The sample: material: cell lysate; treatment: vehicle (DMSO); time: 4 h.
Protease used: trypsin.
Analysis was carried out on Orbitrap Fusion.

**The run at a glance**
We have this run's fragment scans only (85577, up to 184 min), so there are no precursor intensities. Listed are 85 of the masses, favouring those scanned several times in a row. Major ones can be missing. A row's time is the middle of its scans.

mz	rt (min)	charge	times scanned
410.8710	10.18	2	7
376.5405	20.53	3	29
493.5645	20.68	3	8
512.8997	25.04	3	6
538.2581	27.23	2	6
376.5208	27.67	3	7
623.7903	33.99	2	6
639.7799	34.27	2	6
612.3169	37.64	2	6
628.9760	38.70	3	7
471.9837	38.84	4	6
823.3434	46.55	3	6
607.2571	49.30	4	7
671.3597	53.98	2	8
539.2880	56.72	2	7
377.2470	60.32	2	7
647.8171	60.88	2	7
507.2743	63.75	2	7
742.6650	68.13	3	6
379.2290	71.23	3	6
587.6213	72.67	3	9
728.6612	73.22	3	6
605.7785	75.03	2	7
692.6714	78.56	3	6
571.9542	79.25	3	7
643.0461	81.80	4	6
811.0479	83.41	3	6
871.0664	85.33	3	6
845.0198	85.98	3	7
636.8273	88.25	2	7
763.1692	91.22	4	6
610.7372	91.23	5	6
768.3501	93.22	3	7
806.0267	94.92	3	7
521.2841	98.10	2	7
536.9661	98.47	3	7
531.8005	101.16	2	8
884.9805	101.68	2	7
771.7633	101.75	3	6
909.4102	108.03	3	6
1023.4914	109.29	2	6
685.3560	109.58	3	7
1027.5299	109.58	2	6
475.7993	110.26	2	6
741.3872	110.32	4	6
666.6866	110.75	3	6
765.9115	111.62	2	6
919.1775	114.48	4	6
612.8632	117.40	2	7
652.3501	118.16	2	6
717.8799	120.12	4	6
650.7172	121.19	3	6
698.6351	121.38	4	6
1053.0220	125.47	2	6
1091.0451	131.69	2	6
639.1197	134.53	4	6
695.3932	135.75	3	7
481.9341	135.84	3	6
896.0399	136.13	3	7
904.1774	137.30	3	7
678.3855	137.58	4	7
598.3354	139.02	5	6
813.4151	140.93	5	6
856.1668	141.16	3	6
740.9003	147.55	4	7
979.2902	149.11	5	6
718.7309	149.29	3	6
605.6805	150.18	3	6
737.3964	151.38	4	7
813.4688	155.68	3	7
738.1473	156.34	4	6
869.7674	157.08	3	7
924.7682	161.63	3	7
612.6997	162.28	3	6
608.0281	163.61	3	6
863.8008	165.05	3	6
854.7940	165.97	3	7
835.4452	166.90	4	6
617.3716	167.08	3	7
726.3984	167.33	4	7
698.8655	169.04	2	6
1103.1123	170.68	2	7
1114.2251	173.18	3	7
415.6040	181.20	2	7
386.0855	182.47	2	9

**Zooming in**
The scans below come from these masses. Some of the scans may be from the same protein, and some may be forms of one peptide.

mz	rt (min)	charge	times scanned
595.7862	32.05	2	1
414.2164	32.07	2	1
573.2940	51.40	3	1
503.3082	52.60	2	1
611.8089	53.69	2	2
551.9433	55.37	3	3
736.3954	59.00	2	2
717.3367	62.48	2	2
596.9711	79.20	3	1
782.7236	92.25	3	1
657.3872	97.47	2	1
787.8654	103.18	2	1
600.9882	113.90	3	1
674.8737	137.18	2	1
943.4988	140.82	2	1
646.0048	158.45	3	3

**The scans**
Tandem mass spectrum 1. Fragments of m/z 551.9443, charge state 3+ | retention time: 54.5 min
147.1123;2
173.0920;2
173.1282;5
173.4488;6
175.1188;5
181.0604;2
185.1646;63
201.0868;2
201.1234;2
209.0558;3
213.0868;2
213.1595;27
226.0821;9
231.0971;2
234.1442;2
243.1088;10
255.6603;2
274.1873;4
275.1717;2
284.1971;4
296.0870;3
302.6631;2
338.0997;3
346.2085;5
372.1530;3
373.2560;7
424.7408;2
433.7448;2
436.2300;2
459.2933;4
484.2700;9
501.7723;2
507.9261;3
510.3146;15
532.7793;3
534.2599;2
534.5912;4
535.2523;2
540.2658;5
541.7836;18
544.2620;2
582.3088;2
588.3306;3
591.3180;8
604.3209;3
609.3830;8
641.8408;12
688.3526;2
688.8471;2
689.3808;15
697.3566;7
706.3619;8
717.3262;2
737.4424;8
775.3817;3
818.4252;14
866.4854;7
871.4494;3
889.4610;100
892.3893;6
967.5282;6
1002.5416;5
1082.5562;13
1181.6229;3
Possible peptides: {"NQETVDTEQVHVVR": "almost certain, 99%"}
Peak labels: y1 = 175.12, y2 = 274.19, y3 = 373.26, y4 = 510.31, y4^2 = 255.66, y5 = 609.38, y6 = 737.44, y7 = 866.49, y7^2 = 433.74, y8 = 967.53, y8^2 = 484.27, y9 = 1082.56, y9^2 = 541.78, y10 = 1181.62, y10^2 = 591.32, y11^2 = 641.84, y12^2 = 706.36, b2 = 243.11, b3 = 372.15, y7-18^2 = 424.74, y9-18^2 = 532.78, y10-18^2 = 582.31, y12-18^2 = 697.36, b2-17 = 226.08
Further peaks fit a co-eluting peptide: VIAETEIAQK (2+), giving y1 = 147.11, b2 = 213.16, y2 = 275.17, b3 = 284.20, y3 = 346.21, y4 = 459.29, y5 = 588.33, y6 = 689.38, y7 = 818.43, y8 = 889.46, y9 = 1002.54

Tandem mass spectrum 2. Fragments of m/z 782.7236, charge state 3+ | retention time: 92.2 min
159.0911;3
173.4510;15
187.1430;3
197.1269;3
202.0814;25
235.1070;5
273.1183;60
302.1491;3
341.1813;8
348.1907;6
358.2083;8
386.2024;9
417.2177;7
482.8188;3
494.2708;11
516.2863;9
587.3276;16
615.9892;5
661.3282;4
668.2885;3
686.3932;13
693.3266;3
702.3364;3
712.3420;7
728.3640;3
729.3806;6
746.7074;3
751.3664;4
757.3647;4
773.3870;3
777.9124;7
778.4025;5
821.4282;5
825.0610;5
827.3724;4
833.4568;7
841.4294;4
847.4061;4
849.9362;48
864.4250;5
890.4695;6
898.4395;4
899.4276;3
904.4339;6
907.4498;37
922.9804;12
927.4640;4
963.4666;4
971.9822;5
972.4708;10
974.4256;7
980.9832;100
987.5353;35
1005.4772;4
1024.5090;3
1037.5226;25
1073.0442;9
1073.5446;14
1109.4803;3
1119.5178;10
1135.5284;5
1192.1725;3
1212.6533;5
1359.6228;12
Possible peptides: {"SNAIFDGSGREPQPGFVAVAGNR": "almost certain, 99%"}
Peak labels: y4 = 417.22, y5 = 516.29, y6 = 587.33, y7 = 686.39, y8 = 833.46, y9 = 890.47, y10 = 987.54, y10^2 = 494.27, y12 = 1212.65, y15^2 = 777.91, y16^2 = 821.43, y17^2 = 849.94, y18^2 = 907.45, y19^2 = 980.98, y20^2 = 1037.52, y21^2 = 1073.04, b2 = 202.08, b3 = 273.12, b4 = 386.20, b10 = 1005.48, b13 = 1359.62, b15^2 = 757.36, y17-17^2 = 841.43, y18-18^2 = 898.44, y19-18^2 = 971.98, y19-17^2 = 972.47, a4 = 358.21, internal PGF = 302.15, y21^2 isotope = 1073.54

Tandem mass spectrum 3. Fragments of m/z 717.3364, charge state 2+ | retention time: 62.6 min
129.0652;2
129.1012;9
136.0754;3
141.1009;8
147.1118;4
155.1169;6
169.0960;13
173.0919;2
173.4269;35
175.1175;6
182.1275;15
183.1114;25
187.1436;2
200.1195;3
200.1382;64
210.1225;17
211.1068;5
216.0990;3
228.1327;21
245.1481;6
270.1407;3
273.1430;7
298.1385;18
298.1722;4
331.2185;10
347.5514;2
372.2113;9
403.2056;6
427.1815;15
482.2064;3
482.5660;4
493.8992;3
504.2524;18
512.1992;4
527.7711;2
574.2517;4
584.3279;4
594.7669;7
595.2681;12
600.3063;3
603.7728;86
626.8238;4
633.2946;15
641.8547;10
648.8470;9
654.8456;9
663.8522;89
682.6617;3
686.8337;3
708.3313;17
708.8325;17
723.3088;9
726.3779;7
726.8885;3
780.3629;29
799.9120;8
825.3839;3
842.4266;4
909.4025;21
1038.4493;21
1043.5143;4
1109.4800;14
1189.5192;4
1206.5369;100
Possible peptides: {"QVPAEEFETNNR": "almost certain, 99%"}
Peak labels: y1 = 175.12, y3 = 403.21, y4 = 504.25, y5 = 633.29, y6 = 780.36, y7 = 909.40, y8 = 1038.45, y9 = 1109.48, y10 = 1206.54, y10^2 = 603.77, b2 = 228.13, y10-17 = 1189.52, y10-18^2 = 594.77, b2-18 = 210.12, b2-17 = 211.11, a2 = 200.14, prec-18^2 = 708.33, internal PA-28 = 141.10, internal PA = 169.10, internal TN = 216.10, internal PAE = 298.14, internal PAEE = 427.18, internal PAEEF = 574.25, prec-18^2 isotope = 708.83

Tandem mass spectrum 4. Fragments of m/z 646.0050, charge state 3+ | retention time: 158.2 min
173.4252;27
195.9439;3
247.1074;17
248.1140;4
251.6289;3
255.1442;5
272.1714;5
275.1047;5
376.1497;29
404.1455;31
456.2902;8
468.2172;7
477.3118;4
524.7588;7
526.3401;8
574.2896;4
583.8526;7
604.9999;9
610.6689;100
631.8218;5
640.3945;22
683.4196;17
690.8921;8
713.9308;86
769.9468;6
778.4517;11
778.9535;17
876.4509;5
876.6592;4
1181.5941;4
Possible peptides: unidentified

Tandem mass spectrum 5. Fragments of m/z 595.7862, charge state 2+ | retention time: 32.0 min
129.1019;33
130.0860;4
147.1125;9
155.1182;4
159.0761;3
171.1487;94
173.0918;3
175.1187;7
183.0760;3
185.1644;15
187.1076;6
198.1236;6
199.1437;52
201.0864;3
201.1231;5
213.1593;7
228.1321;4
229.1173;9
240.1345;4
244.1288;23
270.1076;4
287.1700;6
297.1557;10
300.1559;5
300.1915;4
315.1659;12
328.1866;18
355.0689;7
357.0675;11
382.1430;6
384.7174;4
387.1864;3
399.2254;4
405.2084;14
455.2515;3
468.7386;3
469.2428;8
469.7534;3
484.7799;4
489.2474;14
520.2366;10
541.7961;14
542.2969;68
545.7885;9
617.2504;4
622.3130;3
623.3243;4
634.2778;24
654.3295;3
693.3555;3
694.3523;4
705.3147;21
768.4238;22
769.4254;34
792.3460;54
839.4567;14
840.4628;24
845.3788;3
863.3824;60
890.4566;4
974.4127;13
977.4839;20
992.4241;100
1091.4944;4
Possible peptides: {"VVEASANDTER": "almost certain, 99%"}
Peak labels: y1 = 175.12, y3 = 405.21, y4 = 520.24, y5 = 634.28, y6 = 705.31, y7 = 792.35, y8 = 863.38, y9 = 992.42, y10 = 1091.49, b2 = 199.14, b3 = 328.19, b4 = 399.23, y5-17 = 617.25, y8-18 = 845.38, y9-18 = 974.41, a2 = 171.15, a3 = 300.19, internal AS = 159.08, internal EA-28 = 173.09, internal EA-18 = 183.08, internal EA = 201.09, internal VE-28 = 201.12, internal VE = 229.12, internal VEA = 300.16, internal VEAS = 387.19

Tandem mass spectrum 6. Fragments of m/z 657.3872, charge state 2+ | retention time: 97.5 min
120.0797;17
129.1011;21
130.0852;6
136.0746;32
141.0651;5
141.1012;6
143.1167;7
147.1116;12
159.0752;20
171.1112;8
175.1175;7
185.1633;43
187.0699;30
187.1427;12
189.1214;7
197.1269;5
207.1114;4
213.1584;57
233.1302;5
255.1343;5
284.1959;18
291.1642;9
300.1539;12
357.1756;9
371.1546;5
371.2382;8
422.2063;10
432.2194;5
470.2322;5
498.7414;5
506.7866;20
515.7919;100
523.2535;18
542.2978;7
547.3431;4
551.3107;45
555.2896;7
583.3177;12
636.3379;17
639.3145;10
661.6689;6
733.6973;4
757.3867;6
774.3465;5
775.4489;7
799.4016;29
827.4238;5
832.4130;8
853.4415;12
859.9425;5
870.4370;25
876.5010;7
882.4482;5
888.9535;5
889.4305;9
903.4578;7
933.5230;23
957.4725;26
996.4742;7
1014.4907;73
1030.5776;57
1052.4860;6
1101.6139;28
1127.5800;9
Possible peptides: {"IVAPGTDLTVSLK": "almost certain, 99%"}
Peak labels: y1 = 147.11, y5 = 547.34, y7 = 775.45, y8 = 876.50, y9 = 933.52, y10 = 1030.58, y10^2 = 515.79, y11 = 1101.61, y11^2 = 551.31, b2 = 213.16, b3 = 284.20, y1-18 = 129.10, y1-17 = 130.09, y10-18^2 = 506.79, y11-18^2 = 542.30, b7-18 = 636.34, a2 = 185.16, internal GT-18 = 141.07, internal VA-28 = 143.12, internal GT = 159.08, internal VA = 171.11, internal PGTD = 371.15
Further peaks fit a co-eluting peptide: DALGSAYLTMGSK (2+), giving b2 = 187.07, y3 = 291.16, b3 = 300.15, b4 = 357.18, y4 = 422.21, y5 = 523.25, y7 = 799.40, y8 = 870.44, y9 = 957.47, y10 = 1014.49, y11 = 1127.58

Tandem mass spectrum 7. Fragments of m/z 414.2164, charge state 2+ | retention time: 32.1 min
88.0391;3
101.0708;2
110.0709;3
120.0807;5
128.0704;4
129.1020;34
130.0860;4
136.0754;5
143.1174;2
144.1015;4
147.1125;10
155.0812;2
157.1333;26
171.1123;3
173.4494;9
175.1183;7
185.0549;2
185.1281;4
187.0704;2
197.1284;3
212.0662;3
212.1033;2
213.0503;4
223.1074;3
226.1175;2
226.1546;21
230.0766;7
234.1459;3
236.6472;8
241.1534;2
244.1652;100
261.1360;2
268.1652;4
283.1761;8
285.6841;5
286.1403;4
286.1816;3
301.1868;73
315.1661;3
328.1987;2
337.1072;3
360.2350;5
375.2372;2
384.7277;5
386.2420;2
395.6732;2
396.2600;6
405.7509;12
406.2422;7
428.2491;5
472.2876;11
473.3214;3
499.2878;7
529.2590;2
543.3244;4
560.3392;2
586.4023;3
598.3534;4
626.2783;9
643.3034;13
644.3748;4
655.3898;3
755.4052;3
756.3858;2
Possible peptides: {"NPETAAPK": "about even, 45%", "something unlisted": "about even, 55%"}
Peak labels: y1 = 147.11, y2 = 244.17, y4 = 386.24, b2 = 212.10, y1-18 = 129.10, y1-17 = 130.09, y2-18 = 226.15

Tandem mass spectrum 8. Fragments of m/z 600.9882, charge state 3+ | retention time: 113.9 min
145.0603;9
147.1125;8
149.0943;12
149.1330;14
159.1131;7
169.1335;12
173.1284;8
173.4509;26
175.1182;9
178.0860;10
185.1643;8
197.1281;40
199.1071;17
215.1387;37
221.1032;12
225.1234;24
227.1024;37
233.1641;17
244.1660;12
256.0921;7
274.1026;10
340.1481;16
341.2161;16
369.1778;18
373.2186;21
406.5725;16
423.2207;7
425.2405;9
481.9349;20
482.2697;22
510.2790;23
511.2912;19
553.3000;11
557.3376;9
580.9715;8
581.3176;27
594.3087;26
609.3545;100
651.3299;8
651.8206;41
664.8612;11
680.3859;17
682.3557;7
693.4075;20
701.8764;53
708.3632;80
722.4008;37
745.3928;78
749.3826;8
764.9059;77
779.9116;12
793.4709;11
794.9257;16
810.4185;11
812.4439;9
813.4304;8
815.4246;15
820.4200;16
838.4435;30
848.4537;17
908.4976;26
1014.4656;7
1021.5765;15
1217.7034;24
Possible peptides: {"ELDPEPVLDLVAHPTR": "almost certain, 99%"}
Peak labels: y1 = 175.12, y3 = 373.22, y4 = 510.28, y5 = 581.32, y6 = 680.39, y7 = 793.47, y8 = 908.50, y9 = 1021.58, y9^2 = 511.29, y11 = 1217.70, y11^2 = 609.35, y13^2 = 722.40, y13^3 = 481.93, y14^2 = 779.91, y12-18^2 = 664.86, b2-18 = 225.12, b3-18 = 340.15, a2 = 215.14, internal PVLD = 425.24, y13^3 isotope = 482.27

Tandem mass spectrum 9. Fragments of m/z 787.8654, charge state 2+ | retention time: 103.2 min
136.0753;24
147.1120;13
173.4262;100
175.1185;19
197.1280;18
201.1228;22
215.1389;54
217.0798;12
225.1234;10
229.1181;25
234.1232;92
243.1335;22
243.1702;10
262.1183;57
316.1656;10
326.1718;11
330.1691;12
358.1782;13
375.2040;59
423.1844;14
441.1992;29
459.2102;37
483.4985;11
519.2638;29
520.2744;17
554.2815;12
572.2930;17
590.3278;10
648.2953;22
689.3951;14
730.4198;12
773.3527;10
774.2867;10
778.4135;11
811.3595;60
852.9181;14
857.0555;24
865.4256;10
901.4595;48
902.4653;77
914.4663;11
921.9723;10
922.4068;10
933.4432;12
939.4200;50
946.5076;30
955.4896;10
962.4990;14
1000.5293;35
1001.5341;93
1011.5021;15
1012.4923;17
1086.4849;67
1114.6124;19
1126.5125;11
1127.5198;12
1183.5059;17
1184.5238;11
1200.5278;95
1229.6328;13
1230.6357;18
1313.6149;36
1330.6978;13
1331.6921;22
Possible peptides: {"NFLNFQYENTER": "almost certain, 99%"}
Peak labels: y1 = 175.12, y5 = 648.30, y6 = 811.36, y7 = 939.42, y8 = 1086.48, y9 = 1200.53, y10 = 1313.61, b2 = 262.12, b3 = 375.20, y9-17 = 1183.51, b3-17 = 358.18, a2 = 234.12, Y immonium = 136.08
Further peaks fit a co-eluting peptide: EITDIVDGPISGEVK (2+), giving y1 = 147.11, b2 = 243.13, b4 = 459.21, b5 = 572.29, y9 = 901.46, y10 = 1000.53

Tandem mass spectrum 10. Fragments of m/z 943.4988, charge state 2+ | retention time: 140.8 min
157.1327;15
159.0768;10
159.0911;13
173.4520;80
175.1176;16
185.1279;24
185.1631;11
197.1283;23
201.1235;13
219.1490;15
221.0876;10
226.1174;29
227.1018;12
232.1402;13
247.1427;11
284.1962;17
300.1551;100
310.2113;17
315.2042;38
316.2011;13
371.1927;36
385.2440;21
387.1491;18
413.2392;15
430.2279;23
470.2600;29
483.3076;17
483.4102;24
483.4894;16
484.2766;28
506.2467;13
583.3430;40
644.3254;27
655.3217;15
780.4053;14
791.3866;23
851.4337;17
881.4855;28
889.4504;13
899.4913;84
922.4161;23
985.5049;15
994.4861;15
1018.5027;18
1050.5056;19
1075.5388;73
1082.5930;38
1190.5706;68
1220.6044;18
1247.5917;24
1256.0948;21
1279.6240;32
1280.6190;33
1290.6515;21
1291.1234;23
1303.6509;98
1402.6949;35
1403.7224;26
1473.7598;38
Possible peptides: {"LADIAVLDGNLFDVDPAK": "almost certain, 99%"}
Peak labels: y3 = 315.20, y4 = 430.23, y6 = 644.33, y7 = 791.39, y9 = 1018.50, y10 = 1075.54, y11 = 1190.57, y12 = 1303.65, y13 = 1402.69, y14 = 1473.76, y16^2 = 851.43, b2 = 185.13, b3 = 300.16, b4 = 413.24, b5 = 484.28, b6 = 583.34, y2-17 = 201.12, a2 = 157.13, a4 = 385.24, internal IAV = 284.20, internal ADIA = 371.19

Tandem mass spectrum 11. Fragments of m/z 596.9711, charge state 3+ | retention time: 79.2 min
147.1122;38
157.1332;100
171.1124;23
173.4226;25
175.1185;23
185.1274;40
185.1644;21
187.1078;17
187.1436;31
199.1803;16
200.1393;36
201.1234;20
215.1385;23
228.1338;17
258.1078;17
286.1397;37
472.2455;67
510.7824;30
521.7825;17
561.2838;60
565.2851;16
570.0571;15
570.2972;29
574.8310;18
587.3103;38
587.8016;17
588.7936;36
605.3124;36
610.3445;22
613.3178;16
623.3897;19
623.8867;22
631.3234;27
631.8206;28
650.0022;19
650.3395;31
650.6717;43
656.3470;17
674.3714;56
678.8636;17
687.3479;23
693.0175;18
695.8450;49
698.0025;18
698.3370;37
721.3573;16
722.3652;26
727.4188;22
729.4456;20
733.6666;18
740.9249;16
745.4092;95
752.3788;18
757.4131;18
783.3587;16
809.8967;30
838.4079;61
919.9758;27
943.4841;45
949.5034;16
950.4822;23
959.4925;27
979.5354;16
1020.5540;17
Possible peptides: {"LGDIEGISVDRDGESVK": "highly likely, 90%"}
Peak labels: y1 = 147.11, y12^2 = 631.32, y13^2 = 695.85, y14^2 = 752.38, y15^2 = 809.90, y16^2 = 838.41, b2 = 171.11, b3 = 286.14, y12^2 isotope = 631.82

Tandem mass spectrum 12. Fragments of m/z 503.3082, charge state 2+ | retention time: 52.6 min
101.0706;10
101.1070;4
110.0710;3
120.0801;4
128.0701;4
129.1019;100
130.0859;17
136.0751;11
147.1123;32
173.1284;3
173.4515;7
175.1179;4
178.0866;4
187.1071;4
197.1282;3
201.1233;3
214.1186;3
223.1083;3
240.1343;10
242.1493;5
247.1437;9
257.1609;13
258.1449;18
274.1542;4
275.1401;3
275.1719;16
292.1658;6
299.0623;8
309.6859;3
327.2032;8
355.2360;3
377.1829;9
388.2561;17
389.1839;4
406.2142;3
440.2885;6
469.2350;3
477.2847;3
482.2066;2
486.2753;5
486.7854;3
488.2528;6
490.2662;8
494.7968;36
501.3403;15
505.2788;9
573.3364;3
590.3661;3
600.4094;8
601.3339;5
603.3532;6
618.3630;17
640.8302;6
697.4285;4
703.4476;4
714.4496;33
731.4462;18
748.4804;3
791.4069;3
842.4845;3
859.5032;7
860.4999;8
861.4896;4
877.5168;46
Possible peptides: {"KYNVLLQK": "almost certain, 99%"}
Peak labels: y1 = 147.11, y2 = 275.17, y3 = 388.26, y4 = 501.34, y5 = 600.41, y6 = 714.45, y7 = 877.52, b2 = 292.17, b4 = 505.28, b5 = 618.36, b5^2 = 309.69, b6 = 731.45, b7 = 859.50, y1-18 = 129.10, y1-17 = 130.09, y2-18 = 257.16, y2-17 = 258.14, y6-17 = 697.43, b2-18 = 274.15, b2-17 = 275.14, b3-17 = 389.18, b4-17 = 488.25, b5-17 = 601.33, b7-17 = 842.48, a1 = 101.11, a4 = 477.28, a5 = 590.37, a6 = 703.45, prec-17^2 = 494.80, internal NV = 214.12, internal LQ = 242.15, internal NVL = 327.20, internal LLQ = 355.24, internal YNV = 377.18, internal NVLL = 440.29, internal YNVL = 490.27, Q immonium = 101.07, Y immonium = 136.08, b7 isotope = 860.50

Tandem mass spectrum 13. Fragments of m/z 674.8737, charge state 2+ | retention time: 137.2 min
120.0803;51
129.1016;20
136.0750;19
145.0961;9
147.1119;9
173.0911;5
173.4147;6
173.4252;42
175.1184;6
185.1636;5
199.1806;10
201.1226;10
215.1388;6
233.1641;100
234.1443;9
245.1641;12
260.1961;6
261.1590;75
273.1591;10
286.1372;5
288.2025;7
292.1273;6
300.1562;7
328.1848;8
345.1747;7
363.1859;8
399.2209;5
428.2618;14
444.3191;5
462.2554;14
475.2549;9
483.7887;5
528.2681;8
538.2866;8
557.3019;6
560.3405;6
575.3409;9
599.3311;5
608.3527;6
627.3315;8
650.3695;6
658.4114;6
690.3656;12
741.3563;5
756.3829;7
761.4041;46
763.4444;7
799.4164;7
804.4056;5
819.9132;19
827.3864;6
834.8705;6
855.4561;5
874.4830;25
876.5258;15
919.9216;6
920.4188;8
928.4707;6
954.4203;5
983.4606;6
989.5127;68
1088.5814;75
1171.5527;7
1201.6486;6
Possible peptides: {"FLVDIADLVESK": "almost certain, 99%"}
Peak labels: y1 = 147.11, y2 = 234.14, y3 = 363.19, y4 = 462.26, y5 = 575.34, y6 = 690.37, y7 = 761.40, y8 = 874.48, y9 = 989.51, y10 = 1088.58, b2 = 261.16, b4 = 475.25, y1-18 = 129.10, y3-18 = 345.17, b7-18 = 756.38, a2 = 233.16, internal DIA = 300.16, internal LVD = 328.18, internal VDIA = 399.22, F immonium = 120.08

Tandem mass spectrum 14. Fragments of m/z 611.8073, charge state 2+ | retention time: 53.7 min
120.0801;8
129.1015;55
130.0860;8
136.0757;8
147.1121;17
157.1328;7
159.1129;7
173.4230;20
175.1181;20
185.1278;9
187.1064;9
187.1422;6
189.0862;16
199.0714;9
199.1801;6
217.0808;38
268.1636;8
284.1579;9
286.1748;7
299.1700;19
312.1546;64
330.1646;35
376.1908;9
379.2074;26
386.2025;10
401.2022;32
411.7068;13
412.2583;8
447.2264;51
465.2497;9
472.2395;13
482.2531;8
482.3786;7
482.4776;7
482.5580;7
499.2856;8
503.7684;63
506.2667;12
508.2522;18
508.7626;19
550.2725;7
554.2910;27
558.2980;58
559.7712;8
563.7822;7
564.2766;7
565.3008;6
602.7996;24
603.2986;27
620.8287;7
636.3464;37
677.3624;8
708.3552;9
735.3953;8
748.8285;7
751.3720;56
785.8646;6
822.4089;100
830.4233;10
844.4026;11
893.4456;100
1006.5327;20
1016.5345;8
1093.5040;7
Possible peptides: {"DTLAADKEGFR": "almost certain, 99%"}
Peak labels: y1 = 175.12, y3 = 379.21, y4 = 508.25, y5 = 636.35, y6 = 751.37, y6^2 = 376.19, y7 = 822.41, y7^2 = 411.71, y8 = 893.45, y8^2 = 447.23, y9 = 1006.53, y9^2 = 503.77, y10^2 = 554.29, b2 = 217.08, b3 = 330.16, b4 = 401.20, b5 = 472.24, b8 = 844.40, b2-18 = 199.07, b3-18 = 312.15, a2 = 189.09, prec-18^2 = 602.80, prec-17^2 = 603.30, internal LA-28 = 157.13, internal LA = 185.13, internal TLA-18 = 268.16, internal TLA = 286.17, internal AADK = 386.20, F immonium = 120.08

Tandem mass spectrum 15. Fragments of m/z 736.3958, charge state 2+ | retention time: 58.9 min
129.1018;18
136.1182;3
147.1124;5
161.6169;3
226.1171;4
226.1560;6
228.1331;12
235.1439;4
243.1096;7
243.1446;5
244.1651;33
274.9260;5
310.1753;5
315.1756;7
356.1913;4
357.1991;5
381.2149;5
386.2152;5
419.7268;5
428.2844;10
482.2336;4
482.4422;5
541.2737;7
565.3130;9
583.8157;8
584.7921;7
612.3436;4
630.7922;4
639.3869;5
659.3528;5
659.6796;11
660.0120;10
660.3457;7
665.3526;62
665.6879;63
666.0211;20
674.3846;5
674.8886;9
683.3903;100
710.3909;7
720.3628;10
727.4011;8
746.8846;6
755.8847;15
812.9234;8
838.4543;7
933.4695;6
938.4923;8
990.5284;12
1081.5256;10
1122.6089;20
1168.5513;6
Possible peptides: unidentified

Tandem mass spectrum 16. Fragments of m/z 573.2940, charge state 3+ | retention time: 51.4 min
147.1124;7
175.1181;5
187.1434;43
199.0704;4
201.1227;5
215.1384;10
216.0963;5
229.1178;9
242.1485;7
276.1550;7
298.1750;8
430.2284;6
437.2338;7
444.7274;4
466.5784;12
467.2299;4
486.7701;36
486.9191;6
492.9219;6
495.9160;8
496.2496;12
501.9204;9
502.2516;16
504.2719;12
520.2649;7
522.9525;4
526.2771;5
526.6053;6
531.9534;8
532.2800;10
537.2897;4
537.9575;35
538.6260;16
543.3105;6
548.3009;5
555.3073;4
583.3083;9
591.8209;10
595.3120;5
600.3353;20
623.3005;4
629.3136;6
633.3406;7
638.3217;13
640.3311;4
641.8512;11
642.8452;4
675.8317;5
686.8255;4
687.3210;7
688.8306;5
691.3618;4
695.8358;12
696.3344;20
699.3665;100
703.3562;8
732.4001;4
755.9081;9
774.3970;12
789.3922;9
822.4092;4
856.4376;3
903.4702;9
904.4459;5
Possible peptides: not identified

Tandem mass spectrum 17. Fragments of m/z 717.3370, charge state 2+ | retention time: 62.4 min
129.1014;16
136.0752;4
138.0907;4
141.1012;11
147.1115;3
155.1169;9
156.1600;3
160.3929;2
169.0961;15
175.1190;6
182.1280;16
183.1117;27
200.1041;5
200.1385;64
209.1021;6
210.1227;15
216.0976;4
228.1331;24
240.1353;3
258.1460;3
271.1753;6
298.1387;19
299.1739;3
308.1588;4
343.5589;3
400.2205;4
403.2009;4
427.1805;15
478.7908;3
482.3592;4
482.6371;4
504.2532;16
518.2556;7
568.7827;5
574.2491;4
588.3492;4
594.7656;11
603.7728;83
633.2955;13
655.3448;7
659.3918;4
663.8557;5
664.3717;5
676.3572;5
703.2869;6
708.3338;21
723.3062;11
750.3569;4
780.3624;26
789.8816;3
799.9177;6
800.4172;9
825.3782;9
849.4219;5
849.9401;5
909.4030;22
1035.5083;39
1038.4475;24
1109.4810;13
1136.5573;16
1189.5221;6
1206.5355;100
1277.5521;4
The same precursor as scan 3 and at about the same time. Recurring here: scan 3's y4, y5, y6, y7, y8, y9, y10 and y10^2.
Possible peptides: {"QVPAEEFETNNR": "almost certain, 99%"}
Peak labels: y1 = 175.12, y3 = 403.20, y4 = 504.25, y5 = 633.30, y6 = 780.36, y7 = 909.40, y8 = 1038.45, y9 = 1109.48, y10 = 1206.54, y10^2 = 603.77, b2 = 228.13, y10-17 = 1189.52, y10-18^2 = 594.77, b2-18 = 210.12, b3-17 = 308.16, a2 = 200.14, prec-18^2 = 708.33, internal PA-28 = 141.10, internal PA = 169.10, internal TN = 216.10, internal PAE = 298.14, internal PAEE = 427.18, internal PAEEF = 574.25

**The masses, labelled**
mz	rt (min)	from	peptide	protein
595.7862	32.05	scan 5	VVEASANDTER	Aminopeptidase (A0ABV2FZW8)
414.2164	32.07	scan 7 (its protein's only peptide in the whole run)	NPETAAPK (only a guess)	Solute-binding protein family 5 domain-containing protein (C0DBY0), if the peptide is right (rests on one peptide)
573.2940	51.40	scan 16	unassigned	-
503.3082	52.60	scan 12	KYNVLLQK	DNA topoisomerase (ATP-hydrolyzing) (A0ABV2G5E8)
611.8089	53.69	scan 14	DTLAADKEGFR	Amidohydrolase family protein (C0D1H3)
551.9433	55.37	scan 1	NQETVDTEQVHVVR	DNA topoisomerase (ATP-hydrolyzing) (A0ABV2G5E8)
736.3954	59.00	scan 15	unassigned	-
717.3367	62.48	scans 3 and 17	QVPAEEFETNNR	DNA topoisomerase (ATP-hydrolyzing) (A0ABV2G5E8)
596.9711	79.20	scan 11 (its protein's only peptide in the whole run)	LGDIEGISVDRDGESVK	Sapep family Mn(2+)-dependent dipeptidase (A0ABV1D3G1) (rests on one peptide)
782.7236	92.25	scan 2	SNAIFDGSGREPQPGFVAVAGNR	Amidohydrolase family protein (C0D1H3)
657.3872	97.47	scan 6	IVAPGTDLTVSLK	Aminopeptidase (A0ABV2FZW8)
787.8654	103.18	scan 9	NFLNFQYENTER	DNA topoisomerase (ATP-hydrolyzing) (A0ABV2G5E8)
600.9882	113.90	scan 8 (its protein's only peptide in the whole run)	ELDPEPVLDLVAHPTR	ABC transporter, ATP-binding protein (C0D5H5) (rests on one peptide)
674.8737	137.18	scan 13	FLVDIADLVESK	a variant or close relative of DNA topoisomerase (ATP-hydrolyzing) (A0ABV2G5E8)
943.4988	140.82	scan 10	LADIAVLDGNLFDVDPAK	Amidohydrolase family protein (C0D1H3)
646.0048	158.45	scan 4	unassigned	-

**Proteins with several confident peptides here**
- Scans 1, 3, 9, 12, 13 and 17: 5 peptides of DNA topoisomerase (ATP-hydrolyzing) (ABID13_005171, A0ABV2G5E8, Enterocloster citroniae) or of its close relatives.
- Scans 2, 10 and 14: 3 peptides of Amidohydrolase family protein (CLOSTASPAR_03111, C0D1H3, [Clostridium] asparagiforme). These scans cover residues 10-32, 298-308 and 477-494 of its 514 residues.
- Scans 5 and 6: 2 peptides of Aminopeptidase (ABID13_003216, A0ABV2FZW8, Enterocloster citroniae). These scans cover residues 185-197 and 253-263 of its 373 residues.